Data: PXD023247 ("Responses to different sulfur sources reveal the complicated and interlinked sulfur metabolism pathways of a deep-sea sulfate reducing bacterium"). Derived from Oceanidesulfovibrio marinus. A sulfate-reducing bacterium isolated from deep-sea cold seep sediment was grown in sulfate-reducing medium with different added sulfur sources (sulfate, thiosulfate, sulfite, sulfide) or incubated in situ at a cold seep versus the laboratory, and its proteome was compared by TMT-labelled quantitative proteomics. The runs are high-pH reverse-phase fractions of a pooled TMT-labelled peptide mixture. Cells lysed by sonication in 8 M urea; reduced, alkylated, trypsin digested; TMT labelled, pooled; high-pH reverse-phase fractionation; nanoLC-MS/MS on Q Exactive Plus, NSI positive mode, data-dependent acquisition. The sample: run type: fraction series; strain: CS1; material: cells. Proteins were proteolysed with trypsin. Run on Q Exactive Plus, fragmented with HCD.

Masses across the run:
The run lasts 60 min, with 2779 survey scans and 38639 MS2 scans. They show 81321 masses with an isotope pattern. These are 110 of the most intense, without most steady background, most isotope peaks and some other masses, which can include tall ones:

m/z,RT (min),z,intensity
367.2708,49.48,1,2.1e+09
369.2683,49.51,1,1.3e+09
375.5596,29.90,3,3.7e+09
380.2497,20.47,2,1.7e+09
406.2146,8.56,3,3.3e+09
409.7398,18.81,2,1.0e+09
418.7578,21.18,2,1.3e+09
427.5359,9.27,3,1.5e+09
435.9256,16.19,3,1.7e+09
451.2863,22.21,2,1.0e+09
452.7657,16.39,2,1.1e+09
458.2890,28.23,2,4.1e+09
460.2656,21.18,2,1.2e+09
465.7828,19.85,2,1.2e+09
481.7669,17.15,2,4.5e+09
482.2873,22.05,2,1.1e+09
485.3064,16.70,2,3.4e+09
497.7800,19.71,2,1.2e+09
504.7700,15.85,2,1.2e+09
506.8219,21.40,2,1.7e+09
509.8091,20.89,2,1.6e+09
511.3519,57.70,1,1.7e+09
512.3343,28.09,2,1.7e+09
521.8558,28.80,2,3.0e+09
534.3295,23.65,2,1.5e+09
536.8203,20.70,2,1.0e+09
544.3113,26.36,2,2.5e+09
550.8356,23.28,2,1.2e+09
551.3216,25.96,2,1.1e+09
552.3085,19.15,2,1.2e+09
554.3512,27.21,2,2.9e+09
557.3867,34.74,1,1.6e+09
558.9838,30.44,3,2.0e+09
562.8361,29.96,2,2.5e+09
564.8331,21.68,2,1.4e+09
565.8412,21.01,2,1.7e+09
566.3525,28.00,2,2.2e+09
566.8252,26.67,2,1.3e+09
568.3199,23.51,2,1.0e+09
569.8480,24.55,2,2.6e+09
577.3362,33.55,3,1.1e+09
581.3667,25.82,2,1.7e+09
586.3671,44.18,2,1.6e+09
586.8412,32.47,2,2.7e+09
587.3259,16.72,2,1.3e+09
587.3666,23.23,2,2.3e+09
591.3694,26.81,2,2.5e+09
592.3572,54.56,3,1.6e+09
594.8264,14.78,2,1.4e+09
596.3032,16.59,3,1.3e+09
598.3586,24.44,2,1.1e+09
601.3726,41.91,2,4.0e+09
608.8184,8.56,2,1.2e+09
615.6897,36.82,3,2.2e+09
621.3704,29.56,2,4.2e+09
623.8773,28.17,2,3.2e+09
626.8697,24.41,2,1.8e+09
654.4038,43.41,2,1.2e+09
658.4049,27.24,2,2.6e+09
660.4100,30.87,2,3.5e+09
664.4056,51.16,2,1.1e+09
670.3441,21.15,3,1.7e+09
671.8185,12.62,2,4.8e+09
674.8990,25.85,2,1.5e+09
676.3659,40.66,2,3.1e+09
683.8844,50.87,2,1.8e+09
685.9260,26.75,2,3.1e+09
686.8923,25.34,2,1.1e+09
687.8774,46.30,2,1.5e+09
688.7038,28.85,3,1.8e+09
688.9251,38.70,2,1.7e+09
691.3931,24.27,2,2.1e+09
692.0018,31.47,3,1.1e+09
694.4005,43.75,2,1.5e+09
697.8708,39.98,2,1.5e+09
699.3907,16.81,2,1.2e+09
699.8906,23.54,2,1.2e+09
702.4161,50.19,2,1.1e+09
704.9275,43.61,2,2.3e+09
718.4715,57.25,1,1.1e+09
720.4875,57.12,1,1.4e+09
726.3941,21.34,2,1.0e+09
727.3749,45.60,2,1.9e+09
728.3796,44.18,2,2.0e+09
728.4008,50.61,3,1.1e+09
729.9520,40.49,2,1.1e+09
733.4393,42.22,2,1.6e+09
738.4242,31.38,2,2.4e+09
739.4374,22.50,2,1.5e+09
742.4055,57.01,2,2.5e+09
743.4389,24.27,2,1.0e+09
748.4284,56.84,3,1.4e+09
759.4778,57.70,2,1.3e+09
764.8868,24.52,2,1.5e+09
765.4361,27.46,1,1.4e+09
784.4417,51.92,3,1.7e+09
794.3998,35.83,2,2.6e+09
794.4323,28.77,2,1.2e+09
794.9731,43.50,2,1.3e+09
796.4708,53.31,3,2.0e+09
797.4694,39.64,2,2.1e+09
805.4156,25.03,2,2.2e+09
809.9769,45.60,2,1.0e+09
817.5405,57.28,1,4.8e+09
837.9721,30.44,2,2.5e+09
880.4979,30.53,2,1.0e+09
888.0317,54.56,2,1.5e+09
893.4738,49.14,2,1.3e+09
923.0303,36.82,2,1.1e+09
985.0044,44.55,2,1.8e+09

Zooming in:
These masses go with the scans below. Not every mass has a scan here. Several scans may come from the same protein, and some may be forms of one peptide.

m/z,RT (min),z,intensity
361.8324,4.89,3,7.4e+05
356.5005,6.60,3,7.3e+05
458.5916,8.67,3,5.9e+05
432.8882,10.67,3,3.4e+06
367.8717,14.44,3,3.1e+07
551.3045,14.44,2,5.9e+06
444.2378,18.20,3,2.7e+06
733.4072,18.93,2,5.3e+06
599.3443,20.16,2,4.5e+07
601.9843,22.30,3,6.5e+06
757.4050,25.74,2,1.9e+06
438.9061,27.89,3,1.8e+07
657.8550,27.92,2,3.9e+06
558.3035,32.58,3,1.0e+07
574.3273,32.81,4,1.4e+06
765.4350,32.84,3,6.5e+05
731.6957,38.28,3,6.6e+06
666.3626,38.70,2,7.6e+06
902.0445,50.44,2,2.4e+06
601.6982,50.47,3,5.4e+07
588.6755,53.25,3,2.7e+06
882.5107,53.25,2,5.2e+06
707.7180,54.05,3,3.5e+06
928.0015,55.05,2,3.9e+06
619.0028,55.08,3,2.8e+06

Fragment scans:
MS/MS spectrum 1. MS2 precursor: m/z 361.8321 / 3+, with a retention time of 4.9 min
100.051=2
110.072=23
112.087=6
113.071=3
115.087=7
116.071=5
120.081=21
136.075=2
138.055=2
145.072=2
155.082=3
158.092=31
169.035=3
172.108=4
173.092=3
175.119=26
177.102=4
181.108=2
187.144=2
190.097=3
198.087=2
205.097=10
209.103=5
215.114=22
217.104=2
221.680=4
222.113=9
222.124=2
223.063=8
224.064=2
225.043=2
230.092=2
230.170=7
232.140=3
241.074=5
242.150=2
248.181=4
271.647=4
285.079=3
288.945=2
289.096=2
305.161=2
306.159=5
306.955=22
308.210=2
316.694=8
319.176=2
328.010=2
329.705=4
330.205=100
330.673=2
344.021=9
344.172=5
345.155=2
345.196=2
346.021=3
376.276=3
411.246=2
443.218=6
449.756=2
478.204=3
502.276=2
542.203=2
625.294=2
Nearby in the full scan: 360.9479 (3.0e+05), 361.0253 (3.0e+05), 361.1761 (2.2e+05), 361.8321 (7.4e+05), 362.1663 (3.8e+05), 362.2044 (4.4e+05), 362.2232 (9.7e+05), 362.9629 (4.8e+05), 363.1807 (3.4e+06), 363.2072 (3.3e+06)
Rank 1: HAM[+15.9949]ADVHMR
Certainty: probable, 95%
Alternatives: n/a
Protein: Glucose-6-phosphate isomerase (pgi, A0ABX6NKC6)
Assignments:
mz,ion
110.072,Imm-H
112.087,Imm-R-NH3
145.072,y2-NH3++
158.092,y1-NH3+
175.119,y1+
181.108,a2+
209.103,b2+
222.113,y3++
271.647,y4++
306.159,y2+
443.218,y3+
478.204,b5-CH4SO+
542.203,b5+

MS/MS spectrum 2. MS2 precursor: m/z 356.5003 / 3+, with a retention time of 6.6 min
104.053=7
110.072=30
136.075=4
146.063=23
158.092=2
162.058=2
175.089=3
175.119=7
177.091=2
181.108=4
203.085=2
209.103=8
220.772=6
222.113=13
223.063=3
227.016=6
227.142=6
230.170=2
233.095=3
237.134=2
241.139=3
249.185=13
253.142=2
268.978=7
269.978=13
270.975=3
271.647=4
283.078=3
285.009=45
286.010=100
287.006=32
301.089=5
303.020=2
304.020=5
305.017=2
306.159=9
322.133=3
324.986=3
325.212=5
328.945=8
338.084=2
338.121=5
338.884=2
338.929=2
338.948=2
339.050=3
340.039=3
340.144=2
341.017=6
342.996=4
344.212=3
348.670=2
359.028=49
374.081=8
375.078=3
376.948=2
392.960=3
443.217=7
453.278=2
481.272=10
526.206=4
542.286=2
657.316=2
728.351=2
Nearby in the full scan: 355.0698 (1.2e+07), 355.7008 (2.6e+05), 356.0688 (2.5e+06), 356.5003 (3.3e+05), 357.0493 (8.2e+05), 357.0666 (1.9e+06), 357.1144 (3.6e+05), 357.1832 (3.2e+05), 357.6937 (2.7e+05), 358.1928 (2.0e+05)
Compared with scan 1, this peptide measures about 16.00 Da lighter. Shared peaks include scan 1's b2+, y1+, y2+, y3+, y3++ and y4++. Shifted by that mass: scan 1's b5+ to 526.206.
Rank 1: HAMADVHMR
Certainty: confident, 99%
Alternatives: n/a
Protein: Glucose-6-phosphate isomerase (pgi, A0ABX6NKC6)
Assignments:
mz,ion
104.053,Imm-M
110.072,Imm-H
158.092,y1-NH3+
175.119,y1+
181.108,a2+
209.103,b2+
222.113,y3++
271.647,y4++
306.159,y2+
322.133,b3-H2O+
340.144,b3+
443.217,y3+
526.206,b5+
542.286,y4+
657.316,y5+
728.351,y6+

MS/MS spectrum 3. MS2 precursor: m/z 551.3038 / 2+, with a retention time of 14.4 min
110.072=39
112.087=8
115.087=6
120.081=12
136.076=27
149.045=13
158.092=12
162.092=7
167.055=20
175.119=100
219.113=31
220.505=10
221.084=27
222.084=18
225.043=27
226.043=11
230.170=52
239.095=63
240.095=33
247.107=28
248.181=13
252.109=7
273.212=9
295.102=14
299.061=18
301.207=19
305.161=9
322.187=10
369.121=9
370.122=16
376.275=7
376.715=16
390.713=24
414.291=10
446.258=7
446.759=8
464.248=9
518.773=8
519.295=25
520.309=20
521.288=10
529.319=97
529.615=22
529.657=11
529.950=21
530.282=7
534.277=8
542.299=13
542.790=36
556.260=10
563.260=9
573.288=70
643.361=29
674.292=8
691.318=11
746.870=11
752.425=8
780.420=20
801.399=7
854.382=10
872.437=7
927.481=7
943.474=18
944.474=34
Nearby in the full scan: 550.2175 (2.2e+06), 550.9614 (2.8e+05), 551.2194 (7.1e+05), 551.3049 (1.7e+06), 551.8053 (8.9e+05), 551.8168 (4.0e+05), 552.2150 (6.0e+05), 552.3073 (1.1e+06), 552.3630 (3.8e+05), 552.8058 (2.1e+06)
Rank 1: [+229.1629]-AIDNHFR
Certainty: confident, 98%
Alternatives: n/a
Protein: Glucose-6-phosphate isomerase (pgi, A0ABX6NKC6)
Assignments:
mz,ion
110.072,Imm-H
112.087,Imm-R-NH3
120.081,Imm-F
158.092,y1-NH3+
175.119,y1+
230.170,tag ion
252.109,int. NH
273.212,a1+
301.207,b1+
305.161,y2-NH3+
322.187,y2+
390.713,b5++
414.291,b2+
464.248,b6++
529.319,b3+
542.299,parent-H2O++
542.790,parent-NH3++
556.260,y4-NH3+
573.288,y4+
643.361,b4+
752.425,a5+
780.420,b5+
801.399,y6+
927.481,b6+

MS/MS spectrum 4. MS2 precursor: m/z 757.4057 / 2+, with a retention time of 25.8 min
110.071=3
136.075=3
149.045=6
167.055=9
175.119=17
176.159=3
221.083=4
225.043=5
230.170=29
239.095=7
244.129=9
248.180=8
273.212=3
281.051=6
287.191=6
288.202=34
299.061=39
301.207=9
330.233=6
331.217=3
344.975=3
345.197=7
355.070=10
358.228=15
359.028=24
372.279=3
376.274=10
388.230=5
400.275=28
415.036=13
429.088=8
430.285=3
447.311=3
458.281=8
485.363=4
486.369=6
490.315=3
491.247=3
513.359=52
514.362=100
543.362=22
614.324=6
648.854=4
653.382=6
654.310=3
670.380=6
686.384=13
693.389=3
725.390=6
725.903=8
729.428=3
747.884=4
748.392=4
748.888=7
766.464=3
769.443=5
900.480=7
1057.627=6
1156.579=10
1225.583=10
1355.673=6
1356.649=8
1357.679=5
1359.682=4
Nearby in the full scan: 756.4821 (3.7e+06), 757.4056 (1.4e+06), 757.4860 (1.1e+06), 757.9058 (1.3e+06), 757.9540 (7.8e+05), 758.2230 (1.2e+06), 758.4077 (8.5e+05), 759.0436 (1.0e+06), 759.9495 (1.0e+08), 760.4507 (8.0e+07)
Rank 1: [+229.1629]-GAPTNVMPEVNR
Certainty: probable, 85%
Alternatives: n/a
Protein: Glucose-6-phosphate isomerase (pgi, A0ABX6NKC6)
Assignments:
mz,ion
175.119,y1+
230.170,tag ion
287.191,b1+
330.233,a2+
358.228,b2+
388.230,y3+
614.324,y5+
748.392,parent-H2O++
748.888,parent-NH3++
769.443,b6+
900.480,b7+
1156.579,y10+

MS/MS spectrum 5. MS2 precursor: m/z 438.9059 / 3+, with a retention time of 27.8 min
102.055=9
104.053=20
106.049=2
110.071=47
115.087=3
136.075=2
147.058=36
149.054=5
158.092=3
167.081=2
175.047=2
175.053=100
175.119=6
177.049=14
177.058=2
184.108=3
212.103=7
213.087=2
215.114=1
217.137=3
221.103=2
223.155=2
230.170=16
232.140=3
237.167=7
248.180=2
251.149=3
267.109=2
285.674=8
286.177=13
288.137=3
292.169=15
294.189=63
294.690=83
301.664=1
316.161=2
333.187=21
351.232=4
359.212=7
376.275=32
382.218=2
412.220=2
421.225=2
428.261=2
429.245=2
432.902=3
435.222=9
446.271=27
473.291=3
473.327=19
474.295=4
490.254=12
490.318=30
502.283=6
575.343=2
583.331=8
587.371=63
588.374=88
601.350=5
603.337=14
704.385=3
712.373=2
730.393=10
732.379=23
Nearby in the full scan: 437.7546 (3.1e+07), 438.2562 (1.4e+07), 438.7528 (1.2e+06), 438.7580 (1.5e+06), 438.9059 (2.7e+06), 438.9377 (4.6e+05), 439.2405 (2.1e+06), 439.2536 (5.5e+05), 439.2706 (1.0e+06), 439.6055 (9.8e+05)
Rank 1: [+229.1629]-EMLEHLTGR
Certainty: confident, 99%
Alternatives: n/a
Protein: Uncharacterized protein (DQK91_02315, A0A6P1ZLU3)
Assignments:
mz,ion
102.055,Imm-E
104.053,Imm-M
110.071,Imm-H
158.092,y1-NH3+
175.119,y1+
215.114,y2-NH3+
230.170,tag ion
232.140,y2+
292.169,y5++
316.161,y3-NH3+
333.187,y3+
359.212,b1+
428.261,y4-H2O+
429.245,y4-NH3+
432.902,parent-H2O+++
435.222,b5++
446.271,y4+
490.254,b2+
575.343,a3+
583.331,y5+
603.337,b3+
704.385,a4+
712.373,y6+
732.379,b4+

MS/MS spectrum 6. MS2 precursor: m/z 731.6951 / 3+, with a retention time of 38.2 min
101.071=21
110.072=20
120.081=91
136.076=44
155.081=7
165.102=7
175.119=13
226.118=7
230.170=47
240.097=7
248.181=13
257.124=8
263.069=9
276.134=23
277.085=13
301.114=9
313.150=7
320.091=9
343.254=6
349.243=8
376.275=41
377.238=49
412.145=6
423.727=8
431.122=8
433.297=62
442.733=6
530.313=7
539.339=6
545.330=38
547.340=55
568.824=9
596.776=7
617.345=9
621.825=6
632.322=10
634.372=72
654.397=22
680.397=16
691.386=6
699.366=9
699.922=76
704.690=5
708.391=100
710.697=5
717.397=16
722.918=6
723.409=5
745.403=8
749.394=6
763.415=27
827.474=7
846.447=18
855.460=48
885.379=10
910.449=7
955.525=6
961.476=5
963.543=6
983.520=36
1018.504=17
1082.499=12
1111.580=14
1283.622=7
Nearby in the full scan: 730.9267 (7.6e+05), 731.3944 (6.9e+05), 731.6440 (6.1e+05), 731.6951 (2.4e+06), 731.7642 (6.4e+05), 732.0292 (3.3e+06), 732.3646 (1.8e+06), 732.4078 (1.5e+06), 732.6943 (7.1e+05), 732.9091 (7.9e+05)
Rank 1: [+229.1629]-FPAYFQQGDM[+15.9949]ESNGK[+229.1629]
Certainty: confident, 99%
Alternatives: n/a
Protein: Glucose-6-phosphate isomerase (pgi, A0ABX6NKC6)
Assignments:
mz,ion
101.071,Imm-Q
120.081,Imm-F
136.076,Imm-Y
230.170,tag ion
257.124,int. QQ
263.069,int. DM[+15.9949]
276.134,int. FQ
277.085,int. M[+15.9949]E
301.114,int. QGD
320.091,int. GDM[+15.9949]
349.243,a1+
376.275,y1+
377.238,b1+
433.297,y2+
530.313,y3-NH3+
545.330,b3+
547.340,y3+
596.776,y9-H2O++
617.345,y4-NH3+
634.372,y4+
680.397,a4+
708.391,b4+
745.403,y5-H2O+
763.415,y5+
846.447,y6-CH4SO+
855.460,b5+
910.449,y6+
955.525,a6+
961.476,y7-CH4SO+
983.520,b6+
1018.504,y8-CH4SO+
1082.499,y8+
1111.580,b7+
1283.622,b9+

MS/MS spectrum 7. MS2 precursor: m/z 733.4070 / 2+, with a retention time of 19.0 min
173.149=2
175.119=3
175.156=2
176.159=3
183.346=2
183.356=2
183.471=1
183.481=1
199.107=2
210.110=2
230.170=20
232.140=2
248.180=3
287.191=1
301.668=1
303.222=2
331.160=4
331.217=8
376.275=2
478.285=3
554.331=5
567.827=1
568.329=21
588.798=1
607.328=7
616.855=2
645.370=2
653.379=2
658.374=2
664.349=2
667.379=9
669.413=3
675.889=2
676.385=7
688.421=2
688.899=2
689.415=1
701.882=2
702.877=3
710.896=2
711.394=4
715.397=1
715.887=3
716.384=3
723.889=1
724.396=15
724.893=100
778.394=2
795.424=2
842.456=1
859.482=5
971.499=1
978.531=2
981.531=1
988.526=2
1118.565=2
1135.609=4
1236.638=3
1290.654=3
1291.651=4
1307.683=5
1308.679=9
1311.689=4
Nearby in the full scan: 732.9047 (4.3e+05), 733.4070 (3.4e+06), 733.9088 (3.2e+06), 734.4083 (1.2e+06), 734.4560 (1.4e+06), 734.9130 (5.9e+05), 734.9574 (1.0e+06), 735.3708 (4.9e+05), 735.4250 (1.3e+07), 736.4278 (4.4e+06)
Rank 1: [+229.1629]-TFEGNK[+229.1629]PTN
Certainty: confident, 99%
Alternatives: n/a
Protein: Glucose-6-phosphate isomerase (pgi, A0ABX6NKC6)
Assignments:
mz,ion
199.107,int. PT
230.170,tag ion
303.222,a1+
331.160,y3+
331.217,b1+
478.285,b2+
568.329,b6++
607.328,b3+
616.855,b7++
658.374,b8-H2O++
664.349,b4+
667.379,b8++
688.421,y4+
724.396,parent-H2O++
724.893,parent-NH3++
778.394,b5+
842.456,y6-NH3+
859.482,y6+
971.499,y7-NH3+
988.526,y7+
1118.565,y8-NH3+

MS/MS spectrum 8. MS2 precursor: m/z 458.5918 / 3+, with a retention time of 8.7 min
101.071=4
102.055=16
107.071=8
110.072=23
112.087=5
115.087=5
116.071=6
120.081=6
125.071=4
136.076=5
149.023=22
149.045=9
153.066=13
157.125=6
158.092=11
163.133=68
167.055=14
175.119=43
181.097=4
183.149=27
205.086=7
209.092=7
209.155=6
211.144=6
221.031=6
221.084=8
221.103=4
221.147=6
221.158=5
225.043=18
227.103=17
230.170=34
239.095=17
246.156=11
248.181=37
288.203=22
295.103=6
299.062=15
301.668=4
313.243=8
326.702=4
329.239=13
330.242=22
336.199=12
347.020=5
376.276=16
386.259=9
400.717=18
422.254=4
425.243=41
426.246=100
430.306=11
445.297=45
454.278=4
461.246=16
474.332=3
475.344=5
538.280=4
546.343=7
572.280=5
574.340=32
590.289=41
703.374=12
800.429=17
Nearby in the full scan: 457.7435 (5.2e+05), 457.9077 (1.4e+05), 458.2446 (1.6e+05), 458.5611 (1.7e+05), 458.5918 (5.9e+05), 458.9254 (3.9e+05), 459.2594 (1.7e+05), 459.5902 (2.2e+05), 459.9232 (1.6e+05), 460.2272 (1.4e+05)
Rank 1: SK[+229.1629]EPIENTAR
Certainty: confident, 99%
Alternatives: n/a
Protein: Ribosomal RNA small subunit methyltransferase H (rsmH, A0ABX6NKR9)
Assignments:
mz,ion
102.055,Imm-E
112.087,Imm-R-NH3
158.092,y1-NH3+
175.119,y1+
230.170,tag ion
246.156,y2+
336.199,b4++
400.717,y7++
445.297,b2+
461.246,y4+
546.343,a3+
572.280,y5-H2O+
574.340,b3+
590.289,y5+
703.374,y6+
800.429,y7+

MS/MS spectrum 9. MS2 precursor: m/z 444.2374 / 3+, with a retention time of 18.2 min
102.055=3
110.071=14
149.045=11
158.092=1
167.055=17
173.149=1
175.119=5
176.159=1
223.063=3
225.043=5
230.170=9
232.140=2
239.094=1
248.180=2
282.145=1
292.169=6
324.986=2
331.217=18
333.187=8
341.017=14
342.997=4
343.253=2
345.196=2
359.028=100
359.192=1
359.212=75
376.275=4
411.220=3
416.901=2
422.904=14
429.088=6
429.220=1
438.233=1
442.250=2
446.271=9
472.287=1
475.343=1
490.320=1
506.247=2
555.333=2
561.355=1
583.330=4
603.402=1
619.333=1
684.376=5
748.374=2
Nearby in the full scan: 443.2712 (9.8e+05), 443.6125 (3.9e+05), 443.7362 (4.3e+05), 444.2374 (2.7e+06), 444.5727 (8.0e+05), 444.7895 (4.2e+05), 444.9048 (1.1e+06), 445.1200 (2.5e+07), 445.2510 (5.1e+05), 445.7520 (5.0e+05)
Against scan 5, the neutral mass is about 15.99 Da heavier. The peaks in common include scan 5's b1+, y1+, y2+, y3+, y4+, y5+ and y5++. Shifted by that mass: scan 5's b2+ to 506.247, b3+ to 619.333, b4+ to 748.374.
Rank 1: [+229.1629]-EM[+15.9949]LEHLTGR
Certainty: confident, 99%
Alternatives: n/a
Protein: Uncharacterized protein (DQK91_02315, A0A6P1ZLU3)
Assignments:
mz,ion
102.055,Imm-E
110.071,Imm-H
158.092,y1-NH3+
175.119,y1+
230.170,tag ion
232.140,y2+
292.169,y5++
331.217,a1+
333.187,y3+
359.212,b1+
422.904,parent-CH4SO+++
438.233,parent-H2O+++
442.250,b2-CH4SO+
446.271,y4+
506.247,b2+
555.333,b3-CH4SO+
583.330,y5+
619.333,b3+
684.376,b4-CH4SO+
748.374,b4+

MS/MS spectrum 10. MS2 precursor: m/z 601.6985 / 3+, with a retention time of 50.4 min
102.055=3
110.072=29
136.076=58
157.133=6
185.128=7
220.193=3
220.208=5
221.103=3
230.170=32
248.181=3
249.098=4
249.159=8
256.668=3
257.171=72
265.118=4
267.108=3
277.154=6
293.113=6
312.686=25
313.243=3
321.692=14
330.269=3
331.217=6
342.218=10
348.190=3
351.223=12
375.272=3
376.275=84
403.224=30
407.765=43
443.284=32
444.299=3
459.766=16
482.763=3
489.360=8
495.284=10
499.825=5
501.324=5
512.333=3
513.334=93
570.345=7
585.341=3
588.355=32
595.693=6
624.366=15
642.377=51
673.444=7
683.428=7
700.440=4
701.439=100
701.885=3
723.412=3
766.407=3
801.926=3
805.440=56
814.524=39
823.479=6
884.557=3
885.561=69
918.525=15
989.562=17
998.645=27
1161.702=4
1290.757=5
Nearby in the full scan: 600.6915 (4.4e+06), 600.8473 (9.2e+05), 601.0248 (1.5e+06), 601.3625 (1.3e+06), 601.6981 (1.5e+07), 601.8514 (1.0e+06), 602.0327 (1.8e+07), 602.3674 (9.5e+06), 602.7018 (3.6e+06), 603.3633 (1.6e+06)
Rank 1: [+229.1629]-TLGSLIALYEHK[+229.1629]
Certainty: confident, 99%
Alternatives: n/a
Protein: Glucose-6-phosphate isomerase (pgi, A0ABX6NKC6)
Assignments:
mz,ion
102.055,Imm-E
110.072,Imm-H
136.076,Imm-Y
157.133,int. IA-CO
185.128,int. IA
230.170,tag ion
249.098,int. EH-H2O
249.159,int. LY-CO
257.171,y2++
265.118,int. YE-CO
267.108,int. EH
277.154,int. LY
293.113,int. YE
312.686,y3-H2O++
321.692,y3++
331.217,b1+
348.190,int. ALY
376.275,y1+
403.224,y4++
444.299,b2+
459.766,y5++
495.284,y6++
501.324,b3+
513.334,y2+
570.345,b4-H2O+
588.355,b4+
595.693,parent-H2O+++
624.366,y3-H2O+
642.377,y3+
673.444,a5+
683.428,b5-H2O+
701.439,b5+
805.440,y4+
814.524,b6+
885.561,b7+
918.525,y5+
989.562,y6+
998.645,b8+
1161.702,b9+
1290.757,b10+

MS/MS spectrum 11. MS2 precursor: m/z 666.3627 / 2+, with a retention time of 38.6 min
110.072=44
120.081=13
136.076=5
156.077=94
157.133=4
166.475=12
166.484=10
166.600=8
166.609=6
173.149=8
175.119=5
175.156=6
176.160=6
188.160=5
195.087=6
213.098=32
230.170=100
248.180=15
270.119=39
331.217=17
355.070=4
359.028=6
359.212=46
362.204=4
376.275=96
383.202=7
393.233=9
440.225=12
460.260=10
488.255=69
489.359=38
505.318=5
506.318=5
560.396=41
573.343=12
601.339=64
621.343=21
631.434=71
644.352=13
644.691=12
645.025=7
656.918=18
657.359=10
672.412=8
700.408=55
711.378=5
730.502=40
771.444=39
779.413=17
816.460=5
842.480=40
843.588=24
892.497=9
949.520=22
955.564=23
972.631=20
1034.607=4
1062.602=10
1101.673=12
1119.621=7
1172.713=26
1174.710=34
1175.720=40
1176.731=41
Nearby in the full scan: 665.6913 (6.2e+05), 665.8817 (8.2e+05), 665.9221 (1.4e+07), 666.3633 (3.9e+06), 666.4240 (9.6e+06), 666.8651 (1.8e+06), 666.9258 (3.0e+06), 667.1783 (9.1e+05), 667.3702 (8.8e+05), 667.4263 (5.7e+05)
Rank 1: [+229.1629]-YLDGTLGLGGH
Certainty: confident, 99%
Alternatives: n/a
Protein: Ribosomal RNA small subunit methyltransferase H (rsmH, A0ABX6NKR9)
Assignments:
mz,ion
110.072,Imm-H
136.076,Imm-Y
156.077,y1+
195.087,y2-H2O+
213.098,y2+
230.170,tag ion
270.119,y3+
383.202,y4+
393.233,b1+
440.225,y5+
506.318,b2+
621.343,b3+
657.359,parent-H2O++
711.378,y8+
779.413,b5+
892.497,b6+
949.520,b7+
1034.607,a8+
1062.602,b8+
1119.621,b9+

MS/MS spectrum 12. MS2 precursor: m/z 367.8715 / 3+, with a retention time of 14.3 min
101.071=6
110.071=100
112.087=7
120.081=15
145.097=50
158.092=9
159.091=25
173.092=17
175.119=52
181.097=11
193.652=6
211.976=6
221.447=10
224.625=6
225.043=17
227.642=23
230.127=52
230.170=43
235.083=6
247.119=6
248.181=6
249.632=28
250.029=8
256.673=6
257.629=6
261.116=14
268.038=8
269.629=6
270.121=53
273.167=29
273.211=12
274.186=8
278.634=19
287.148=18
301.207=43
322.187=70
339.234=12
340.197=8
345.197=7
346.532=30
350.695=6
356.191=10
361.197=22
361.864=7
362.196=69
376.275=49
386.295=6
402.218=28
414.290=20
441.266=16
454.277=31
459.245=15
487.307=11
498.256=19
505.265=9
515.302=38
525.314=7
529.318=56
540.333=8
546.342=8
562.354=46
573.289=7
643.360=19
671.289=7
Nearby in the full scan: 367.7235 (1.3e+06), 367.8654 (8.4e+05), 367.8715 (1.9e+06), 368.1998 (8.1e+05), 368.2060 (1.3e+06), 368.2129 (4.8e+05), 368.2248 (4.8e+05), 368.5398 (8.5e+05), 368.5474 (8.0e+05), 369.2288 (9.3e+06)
Same neutral mass as scan 3, in a different charge state and at about the same time. Recurring here: scan 3's b1+, b2+, b3+, b4+, y1+, y2+ and y4+.
Rank 1: [+229.1629]-AIDNHFR
Certainty: confident, 99%
Alternatives: n/a
Protein: Glucose-6-phosphate isomerase (pgi, A0ABX6NKC6)
Assignments:
mz,ion
110.071,Imm-H
112.087,Imm-R-NH3
120.081,Imm-F
158.092,y1-NH3+
175.119,y1+
230.127,y3++
230.170,tag ion
273.211,a1+
278.634,y4-NH3++
287.148,y4++
301.207,b1+
322.187,y2+
361.864,parent-H2O+++
362.196,parent-NH3+++
386.295,a2+
414.290,b2+
459.245,y3+
529.318,b3+
573.289,y4+
643.360,b4+
671.289,y5-NH3+

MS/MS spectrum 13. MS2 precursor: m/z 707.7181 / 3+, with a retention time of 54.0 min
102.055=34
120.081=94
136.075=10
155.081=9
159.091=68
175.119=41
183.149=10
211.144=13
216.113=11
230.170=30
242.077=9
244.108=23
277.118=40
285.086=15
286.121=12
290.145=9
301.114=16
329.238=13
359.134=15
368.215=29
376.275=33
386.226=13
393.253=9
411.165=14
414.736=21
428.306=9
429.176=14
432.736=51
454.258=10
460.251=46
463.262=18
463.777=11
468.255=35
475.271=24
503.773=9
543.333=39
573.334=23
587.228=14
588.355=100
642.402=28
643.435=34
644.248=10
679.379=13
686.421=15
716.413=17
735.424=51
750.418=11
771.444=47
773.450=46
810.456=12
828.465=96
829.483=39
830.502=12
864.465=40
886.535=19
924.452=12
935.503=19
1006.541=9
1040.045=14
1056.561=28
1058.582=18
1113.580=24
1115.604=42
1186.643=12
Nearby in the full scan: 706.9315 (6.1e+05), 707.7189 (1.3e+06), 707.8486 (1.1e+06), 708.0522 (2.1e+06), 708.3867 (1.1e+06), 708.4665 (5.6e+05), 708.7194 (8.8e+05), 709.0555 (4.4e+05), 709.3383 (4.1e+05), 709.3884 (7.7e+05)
Rank 1: [+229.1629]-SSAIFEAAGGDISLLGIDR
Certainty: confident, 99%
Alternatives: n/a
Protein: Ribosomal RNA small subunit methyltransferase H (rsmH, A0ABX6NKR9)
Assignments:
mz,ion
102.055,Imm-E
120.081,Imm-F
175.119,y1+
230.170,tag ion
290.145,y2+
301.114,int. AGGD
386.226,b2-H2O+
460.251,y4+
475.271,b3+
573.334,y5+
588.355,b4+
686.421,y6+
735.424,b5+
773.450,y7+
864.465,b6+
886.535,y8+
935.503,b7+
1006.541,b8+
1058.582,y10+
1115.604,y11+
1186.643,y12+

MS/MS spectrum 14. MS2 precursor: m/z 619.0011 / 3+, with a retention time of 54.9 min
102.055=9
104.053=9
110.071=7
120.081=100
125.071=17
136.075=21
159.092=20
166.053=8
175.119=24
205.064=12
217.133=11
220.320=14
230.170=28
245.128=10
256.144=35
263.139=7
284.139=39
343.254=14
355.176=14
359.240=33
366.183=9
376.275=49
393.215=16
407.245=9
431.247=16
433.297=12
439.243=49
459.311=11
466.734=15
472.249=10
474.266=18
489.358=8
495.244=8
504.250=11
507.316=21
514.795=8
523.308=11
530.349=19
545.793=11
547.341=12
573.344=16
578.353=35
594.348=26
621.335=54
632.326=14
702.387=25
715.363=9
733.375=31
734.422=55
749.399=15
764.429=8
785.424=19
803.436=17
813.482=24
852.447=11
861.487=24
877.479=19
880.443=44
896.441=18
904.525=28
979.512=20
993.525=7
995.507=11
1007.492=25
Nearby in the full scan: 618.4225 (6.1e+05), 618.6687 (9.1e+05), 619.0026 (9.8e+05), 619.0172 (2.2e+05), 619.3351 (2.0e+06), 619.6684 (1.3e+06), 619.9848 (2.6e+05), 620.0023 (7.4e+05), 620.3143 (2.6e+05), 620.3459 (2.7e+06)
Rank 1: [+229.1629]-ITEETM[+15.9949]GLLFDLAR at M+1
Certainty: confident, 99%
Alternatives: n/a
Protein: Glucose-6-phosphate isomerase (pgi, A0ABX6NKC6)
Assignments:
mz,ion
102.055,Imm-E
104.053,Imm-M
120.081,Imm-F
175.119,y1+
230.170,tag ion
343.254,b1+
359.240,y3+
474.266,y4+
573.344,b3+
621.335,y5+
632.326,y11-H2O++
702.387,b4+
734.422,y6+
785.424,b5-H2O+
803.436,b5+
904.525,y8+
1007.492,b7+

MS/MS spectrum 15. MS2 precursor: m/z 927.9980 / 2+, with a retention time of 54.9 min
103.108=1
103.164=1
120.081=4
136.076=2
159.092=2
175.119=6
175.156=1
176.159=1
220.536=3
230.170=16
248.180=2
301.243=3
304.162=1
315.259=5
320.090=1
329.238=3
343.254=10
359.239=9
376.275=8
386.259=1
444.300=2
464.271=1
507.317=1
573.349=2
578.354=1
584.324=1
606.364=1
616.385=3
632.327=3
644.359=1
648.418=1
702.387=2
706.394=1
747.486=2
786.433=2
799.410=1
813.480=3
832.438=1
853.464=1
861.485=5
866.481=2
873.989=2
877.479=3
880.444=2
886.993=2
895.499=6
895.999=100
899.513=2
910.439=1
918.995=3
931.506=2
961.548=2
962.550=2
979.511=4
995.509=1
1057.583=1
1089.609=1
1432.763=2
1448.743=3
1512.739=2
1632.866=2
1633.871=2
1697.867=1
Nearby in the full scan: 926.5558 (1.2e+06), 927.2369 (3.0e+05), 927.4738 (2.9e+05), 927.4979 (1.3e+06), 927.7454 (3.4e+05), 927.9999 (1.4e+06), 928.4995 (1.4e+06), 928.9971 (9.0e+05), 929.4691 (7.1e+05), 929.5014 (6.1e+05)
Rank 1: [+229.1629]-ITEETM[+15.9949]GLLFDLAR at M+1
Certainty: possible, 50%
Alternatives: n/a
Protein: Glucose-6-phosphate isomerase (pgi, A0ABX6NKC6), if the peptide is right
Assignments:
mz,ion
120.081,Imm-F
175.119,y1+
230.170,tag ion
315.259,a1+
343.254,b1+
359.239,y3+
444.300,b2+
573.349,b3+
632.327,y11-H2O++
702.387,b4+
895.499,parent-CH4SO++
895.999,parent-CH4SO++ iso1

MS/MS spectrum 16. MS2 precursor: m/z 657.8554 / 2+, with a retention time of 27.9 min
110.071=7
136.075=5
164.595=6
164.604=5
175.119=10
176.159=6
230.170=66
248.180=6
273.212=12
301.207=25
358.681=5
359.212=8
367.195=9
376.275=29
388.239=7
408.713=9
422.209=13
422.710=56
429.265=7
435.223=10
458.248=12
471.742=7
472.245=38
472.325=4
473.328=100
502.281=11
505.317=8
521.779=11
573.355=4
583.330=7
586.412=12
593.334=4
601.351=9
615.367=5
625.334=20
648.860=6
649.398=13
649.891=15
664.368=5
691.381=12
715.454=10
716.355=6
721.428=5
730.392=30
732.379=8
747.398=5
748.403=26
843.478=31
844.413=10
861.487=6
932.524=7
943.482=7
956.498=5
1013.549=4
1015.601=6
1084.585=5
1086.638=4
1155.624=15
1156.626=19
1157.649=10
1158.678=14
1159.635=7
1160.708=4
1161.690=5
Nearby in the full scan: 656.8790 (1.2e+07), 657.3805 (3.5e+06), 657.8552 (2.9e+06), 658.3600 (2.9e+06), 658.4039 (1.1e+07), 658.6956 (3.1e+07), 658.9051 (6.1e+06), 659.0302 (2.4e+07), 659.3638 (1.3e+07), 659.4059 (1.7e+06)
Same neutral mass as scan 5, in a different charge state and at about the same time. Recurring here: that scan's b1+, b4+, b5++, y1+ and y5+.
Rank 1: [+229.1629]-EMLEHLTGR
Certainty: probable, 90%
Alternatives: n/a
Protein: Uncharacterized protein (DQK91_02315, A0A6P1ZLU3)
Assignments:
mz,ion
110.071,Imm-H
175.119,y1+
230.170,tag ion
359.212,b1+
435.223,b5++
472.245,b2-H2O+
583.330,y5+
732.379,b4+
956.498,y8+
Likely interfering peptide: [+229.1629]-ASNVEIPK[+229.1629] (2+), giving y1+ 376.275, b2+ 388.239, y2+ 473.328, b3+ 502.281, y3+ 586.412, b4+ 601.351, y4+ 715.454, b5+ 730.392, b6+ 843.478, y7+ 1015.601

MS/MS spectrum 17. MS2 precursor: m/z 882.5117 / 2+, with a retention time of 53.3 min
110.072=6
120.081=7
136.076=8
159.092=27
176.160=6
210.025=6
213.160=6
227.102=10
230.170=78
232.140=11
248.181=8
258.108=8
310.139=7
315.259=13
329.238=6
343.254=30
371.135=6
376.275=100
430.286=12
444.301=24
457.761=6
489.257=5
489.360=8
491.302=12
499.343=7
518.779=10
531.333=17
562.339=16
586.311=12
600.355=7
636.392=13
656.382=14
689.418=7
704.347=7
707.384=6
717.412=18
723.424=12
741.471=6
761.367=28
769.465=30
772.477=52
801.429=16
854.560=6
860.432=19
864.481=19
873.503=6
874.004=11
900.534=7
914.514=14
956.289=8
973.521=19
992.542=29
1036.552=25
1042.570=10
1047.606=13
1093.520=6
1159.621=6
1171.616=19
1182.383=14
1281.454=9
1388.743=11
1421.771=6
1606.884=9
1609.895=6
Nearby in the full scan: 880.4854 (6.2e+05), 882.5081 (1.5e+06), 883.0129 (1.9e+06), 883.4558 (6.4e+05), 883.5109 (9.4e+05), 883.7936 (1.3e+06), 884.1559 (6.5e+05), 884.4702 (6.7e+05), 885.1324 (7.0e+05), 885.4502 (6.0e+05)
Rank 1: [+229.1629]-LTSWFQPIADK[+229.1629]
Certainty: confident, 99%
Alternatives: n/a
Protein: EAL domain-containing protein (E8L03_16205, A0ABX6NII4)
Assignments:
mz,ion
120.081,Imm-F
159.092,Imm-W
230.170,tag ion
315.259,a1+
343.254,b1+
376.275,y1+
444.301,b2+
491.302,y2+
531.333,b3+
562.339,y3+
689.418,a4+
717.412,b4+
772.477,y5+
864.481,b5+
873.503,parent-H2O++
874.004,parent-H2O++ iso1
900.534,y6+
992.542,b6+
1047.606,y7+
1388.743,b10+
1421.771,y10+

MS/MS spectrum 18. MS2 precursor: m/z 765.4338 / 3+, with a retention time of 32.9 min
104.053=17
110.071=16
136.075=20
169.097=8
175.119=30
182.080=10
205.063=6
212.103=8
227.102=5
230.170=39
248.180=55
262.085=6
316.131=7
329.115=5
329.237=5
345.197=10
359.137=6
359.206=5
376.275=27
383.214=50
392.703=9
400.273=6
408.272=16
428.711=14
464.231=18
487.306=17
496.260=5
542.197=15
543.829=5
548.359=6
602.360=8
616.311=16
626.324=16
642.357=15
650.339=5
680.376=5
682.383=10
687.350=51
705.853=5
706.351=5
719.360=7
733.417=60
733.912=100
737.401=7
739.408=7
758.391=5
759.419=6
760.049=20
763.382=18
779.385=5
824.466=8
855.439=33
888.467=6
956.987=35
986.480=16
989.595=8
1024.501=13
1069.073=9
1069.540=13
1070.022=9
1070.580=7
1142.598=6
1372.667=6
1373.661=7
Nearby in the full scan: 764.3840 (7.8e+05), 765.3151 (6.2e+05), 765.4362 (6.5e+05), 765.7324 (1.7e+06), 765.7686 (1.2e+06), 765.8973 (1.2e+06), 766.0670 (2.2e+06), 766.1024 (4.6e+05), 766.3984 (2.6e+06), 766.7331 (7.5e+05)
Rank 1: [+229.1629]-LK[+229.1629]DAAESGENVLLHSPR
Certainty: probable, 90%
Alternatives: n/a
Protein: MarR family transcriptional regulator (E8L03_18875, A0ABX6NMK1)
Assignments:
mz,ion
110.071,Imm-H
175.119,y1+
230.170,tag ion
359.206,y3+
408.272,b3++
496.260,y4+
543.829,b6++
680.376,b9++
737.401,b10++
759.419,parent-H2O+++

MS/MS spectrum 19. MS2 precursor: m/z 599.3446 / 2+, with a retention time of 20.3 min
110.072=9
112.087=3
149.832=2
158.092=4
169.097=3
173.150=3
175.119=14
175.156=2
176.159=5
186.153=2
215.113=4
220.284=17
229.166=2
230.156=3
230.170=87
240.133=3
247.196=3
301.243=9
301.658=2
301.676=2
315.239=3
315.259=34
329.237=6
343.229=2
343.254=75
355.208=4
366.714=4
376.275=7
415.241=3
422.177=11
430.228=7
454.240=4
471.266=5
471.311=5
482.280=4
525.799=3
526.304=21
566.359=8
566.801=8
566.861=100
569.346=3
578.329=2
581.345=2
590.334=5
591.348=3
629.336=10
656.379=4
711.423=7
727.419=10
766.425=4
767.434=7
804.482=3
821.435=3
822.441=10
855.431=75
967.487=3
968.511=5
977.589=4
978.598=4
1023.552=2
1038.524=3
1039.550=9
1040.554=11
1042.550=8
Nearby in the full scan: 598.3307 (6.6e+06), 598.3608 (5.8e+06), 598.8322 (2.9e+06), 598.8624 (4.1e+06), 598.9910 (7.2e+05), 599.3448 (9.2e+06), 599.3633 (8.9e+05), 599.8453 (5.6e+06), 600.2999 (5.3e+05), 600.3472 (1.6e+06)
Rank 1: [+229.1629]-LPESAPAAGR
Certainty: confident, 98%
Alternatives: n/a
Protein: EAL domain-containing protein (E8L03_16205, A0ABX6NII4)
Assignments:
mz,ion
112.087,Imm-R-NH3
158.092,y1-NH3+
175.119,y1+
215.113,y2-NH3+
230.170,tag ion
240.133,int. APA
315.259,a1+
343.254,b1+
454.240,y5-NH3+
471.266,y5+
569.346,b3+
590.334,parent-H2O++
629.336,y7+
656.379,b4+
727.419,b5+
855.431,y9+

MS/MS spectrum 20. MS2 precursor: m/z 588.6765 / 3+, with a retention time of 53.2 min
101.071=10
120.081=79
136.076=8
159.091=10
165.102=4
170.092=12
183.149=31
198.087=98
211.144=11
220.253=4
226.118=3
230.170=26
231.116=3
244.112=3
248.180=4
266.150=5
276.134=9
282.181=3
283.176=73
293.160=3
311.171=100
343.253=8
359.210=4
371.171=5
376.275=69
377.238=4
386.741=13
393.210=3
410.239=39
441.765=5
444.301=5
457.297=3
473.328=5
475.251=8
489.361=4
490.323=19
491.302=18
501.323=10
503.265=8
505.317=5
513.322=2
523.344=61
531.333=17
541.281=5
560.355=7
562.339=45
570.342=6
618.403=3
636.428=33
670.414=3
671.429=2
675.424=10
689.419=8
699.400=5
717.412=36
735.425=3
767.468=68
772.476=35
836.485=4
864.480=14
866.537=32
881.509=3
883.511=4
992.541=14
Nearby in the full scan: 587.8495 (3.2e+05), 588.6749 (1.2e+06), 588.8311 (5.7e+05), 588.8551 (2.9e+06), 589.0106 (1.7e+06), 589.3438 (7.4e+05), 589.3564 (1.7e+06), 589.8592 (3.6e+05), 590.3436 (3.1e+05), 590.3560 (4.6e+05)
The same neutral mass as scan 17, at another charge and at about the same time. Shared peaks include scan 17's b3+, b4+, b5+, b6+, y1+, y2+, y3+ and y5+.
Rank 1: [+229.1629]-LTSWFQPIADK[+229.1629]
Certainty: confident, 99%
Alternatives: n/a
Protein: EAL domain-containing protein (E8L03_16205, A0ABX6NII4)
Assignments:
mz,ion
101.071,Imm-Q
120.081,Imm-F
159.091,Imm-W
230.170,tag ion
282.181,int. PIA
343.253,b1+
376.275,y1+
386.741,y5++
410.239,int. QPIA
441.765,y6-H2O++
444.301,b2+
491.302,y2+
513.322,b3-H2O+
531.333,b3+
562.339,y3+
675.424,y4+
689.419,a4+
699.400,b4-H2O+
717.412,b4+
772.476,y5+
836.485,a5+
864.480,b5+
883.511,y6-NH3+
992.541,b6+

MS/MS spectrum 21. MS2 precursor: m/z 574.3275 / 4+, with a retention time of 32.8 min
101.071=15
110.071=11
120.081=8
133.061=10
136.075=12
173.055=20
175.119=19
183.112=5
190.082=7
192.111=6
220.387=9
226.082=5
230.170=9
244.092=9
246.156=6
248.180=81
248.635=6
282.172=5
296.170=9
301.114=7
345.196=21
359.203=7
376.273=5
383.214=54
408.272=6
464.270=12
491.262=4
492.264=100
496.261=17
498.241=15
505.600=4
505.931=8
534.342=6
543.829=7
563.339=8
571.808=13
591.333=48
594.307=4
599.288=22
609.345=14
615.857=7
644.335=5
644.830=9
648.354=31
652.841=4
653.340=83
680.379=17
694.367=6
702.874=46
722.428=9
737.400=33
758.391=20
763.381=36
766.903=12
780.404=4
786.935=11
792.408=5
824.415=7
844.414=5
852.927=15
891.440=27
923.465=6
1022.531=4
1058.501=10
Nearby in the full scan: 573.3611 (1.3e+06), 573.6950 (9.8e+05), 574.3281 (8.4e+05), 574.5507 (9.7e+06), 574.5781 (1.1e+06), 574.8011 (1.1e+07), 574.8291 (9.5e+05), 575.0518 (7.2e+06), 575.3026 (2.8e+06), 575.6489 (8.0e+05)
The same neutral mass as scan 18, at another charge and at about the same time. Recurring here: scan 18's b3++, b6++, b9++, b10++, y1+, y3+ and y4+.
Rank 1: [+229.1629]-LK[+229.1629]DAAESGENVLLHSPR
Certainty: confident, 99%
Alternatives: n/a
Protein: MarR family transcriptional regulator (E8L03_18875, A0ABX6NMK1)
Assignments:
mz,ion
110.071,Imm-H
175.119,y1+
230.170,tag ion
248.635,y4++
296.170,y5-H2O++
301.114,int. GEN
359.203,y3+
408.272,b3++
496.261,y4+
543.829,b6++
591.333,y5-H2O+
609.345,y5+
615.857,b8++
680.379,b9++
722.428,y6+
737.400,b10++
786.935,b11++

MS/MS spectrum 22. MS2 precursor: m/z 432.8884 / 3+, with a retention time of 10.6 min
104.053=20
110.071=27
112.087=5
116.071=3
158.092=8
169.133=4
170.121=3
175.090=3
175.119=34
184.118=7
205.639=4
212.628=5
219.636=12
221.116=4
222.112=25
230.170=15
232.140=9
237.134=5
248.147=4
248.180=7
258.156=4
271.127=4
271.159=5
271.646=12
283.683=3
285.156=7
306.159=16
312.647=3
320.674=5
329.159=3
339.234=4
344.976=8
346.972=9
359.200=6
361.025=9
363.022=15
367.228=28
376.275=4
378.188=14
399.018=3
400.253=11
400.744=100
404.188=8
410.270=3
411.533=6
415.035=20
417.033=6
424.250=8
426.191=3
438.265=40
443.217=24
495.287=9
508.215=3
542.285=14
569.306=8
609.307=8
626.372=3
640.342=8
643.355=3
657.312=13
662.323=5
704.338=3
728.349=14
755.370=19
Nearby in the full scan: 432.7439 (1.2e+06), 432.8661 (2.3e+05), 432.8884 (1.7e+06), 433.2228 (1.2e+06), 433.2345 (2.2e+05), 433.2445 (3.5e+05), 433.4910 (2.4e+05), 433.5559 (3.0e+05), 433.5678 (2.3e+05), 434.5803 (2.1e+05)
Against scan 2, the neutral mass is about 229.16 Da heavier. Shared peaks include that scan's y1+, y2+, y3+, y3++, y4+, y4++, y5+ and y6+. Moved by the same mass: scan 2's b2+ to 438.265, b3+ to 569.306, b5+ to 755.370.
Rank 1: [+229.1629]-HAMADVHMR
Certainty: confident, 99%
Alternatives: n/a
Protein: Glucose-6-phosphate isomerase (pgi, A0ABX6NKC6)
Assignments:
mz,ion
104.053,Imm-M
110.071,Imm-H
112.087,Imm-R-NH3
158.092,y1-NH3+
175.119,y1+
184.118,b1++
219.636,b2++
222.112,y3++
230.170,tag ion
237.134,int. VH
271.646,y4++
285.156,b3++
306.159,y2+
320.674,b4++
329.159,y5++
339.234,a1+
367.228,b1+
378.188,b5++
410.270,a2+
426.191,y3-NH3+
438.265,b2+
443.217,y3+
542.285,y4+
569.306,b3+
640.342,b4+
657.312,y5+
728.349,y6+
755.370,b5+

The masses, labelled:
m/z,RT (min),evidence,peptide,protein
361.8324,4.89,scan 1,HAM[+15.9949]ADVHMR,pgi
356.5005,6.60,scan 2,HAMADVHMR,pgi
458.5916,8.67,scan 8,SK[+229.1629]EPIENTAR,rsmH
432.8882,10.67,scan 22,[+229.1629]-HAMADVHMR,pgi
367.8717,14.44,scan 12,[+229.1629]-AIDNHFR,pgi
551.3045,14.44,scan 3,[+229.1629]-AIDNHFR,pgi
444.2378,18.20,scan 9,[+229.1629]-EM[+15.9949]LEHLTGR,Uncharacterized protein (A0A6P1ZLU3)
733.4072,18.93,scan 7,[+229.1629]-TFEGNK[+229.1629]PTN,pgi
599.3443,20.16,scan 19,[+229.1629]-LPESAPAAGR,EAL domain-containing protein (A0ABX6NII4)
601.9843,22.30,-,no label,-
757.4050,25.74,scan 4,[+229.1629]-GAPTNVMPEVNR,pgi
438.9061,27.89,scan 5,[+229.1629]-EMLEHLTGR,Uncharacterized protein (A0A6P1ZLU3)
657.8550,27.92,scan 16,[+229.1629]-EMLEHLTGR,Uncharacterized protein (A0A6P1ZLU3)
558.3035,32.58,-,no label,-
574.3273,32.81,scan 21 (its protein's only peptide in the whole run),[+229.1629]-LK[+229.1629]DAAESGENVLLHSPR,MarR family transcriptional regulator (A0ABX6NMK1) (rests on one peptide)
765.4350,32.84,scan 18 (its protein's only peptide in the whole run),[+229.1629]-LK[+229.1629]DAAESGENVLLHSPR,MarR family transcriptional regulator (A0ABX6NMK1) (rests on one peptide)
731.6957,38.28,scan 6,[+229.1629]-FPAYFQQGDM[+15.9949]ESNGK[+229.1629],pgi
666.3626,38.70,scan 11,[+229.1629]-YLDGTLGLGGH,rsmH
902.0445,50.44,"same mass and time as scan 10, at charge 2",[+229.1629]-TLGSLIALYEHK[+229.1629],pgi
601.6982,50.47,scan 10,[+229.1629]-TLGSLIALYEHK[+229.1629],pgi
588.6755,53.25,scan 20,[+229.1629]-LTSWFQPIADK[+229.1629],EAL domain-containing protein (A0ABX6NII4)
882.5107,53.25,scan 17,[+229.1629]-LTSWFQPIADK[+229.1629],EAL domain-containing protein (A0ABX6NII4)
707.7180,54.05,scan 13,[+229.1629]-SSAIFEAAGGDISLLGIDR,rsmH
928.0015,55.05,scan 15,[+229.1629]-ITEETM[+15.9949]GLLFDLAR at M+1 (only a guess),"pgi, if the peptide is right"
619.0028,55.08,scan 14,[+229.1629]-ITEETM[+15.9949]GLLFDLAR at M+1,pgi

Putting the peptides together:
- Scans 1, 2, 3, 4, 6, 7, 10, 12, 14 and 22: 7 peptides of Glucose-6-phosphate isomerase (pgi, A0ABX6NKC6). These scans cover residues 18-26, 55-68, 112-123, 300-306, 346-360, 463-471 and 482-493 of its 552 residues. Scan 15 may belong here too.
- Scans 8, 11 and 13: 3 peptides of Ribosomal RNA small subunit methyltransferase H (rsmH, A0ABX6NKR9). These scans cover residues 38-67 and 187-196 of its 330 residues.
- Scans 17, 19 and 20: 2 peptides of EAL domain-containing protein (E8L03_16205, A0ABX6NII4). These scans cover residues 10-19 and 123-133 of its 355 residues.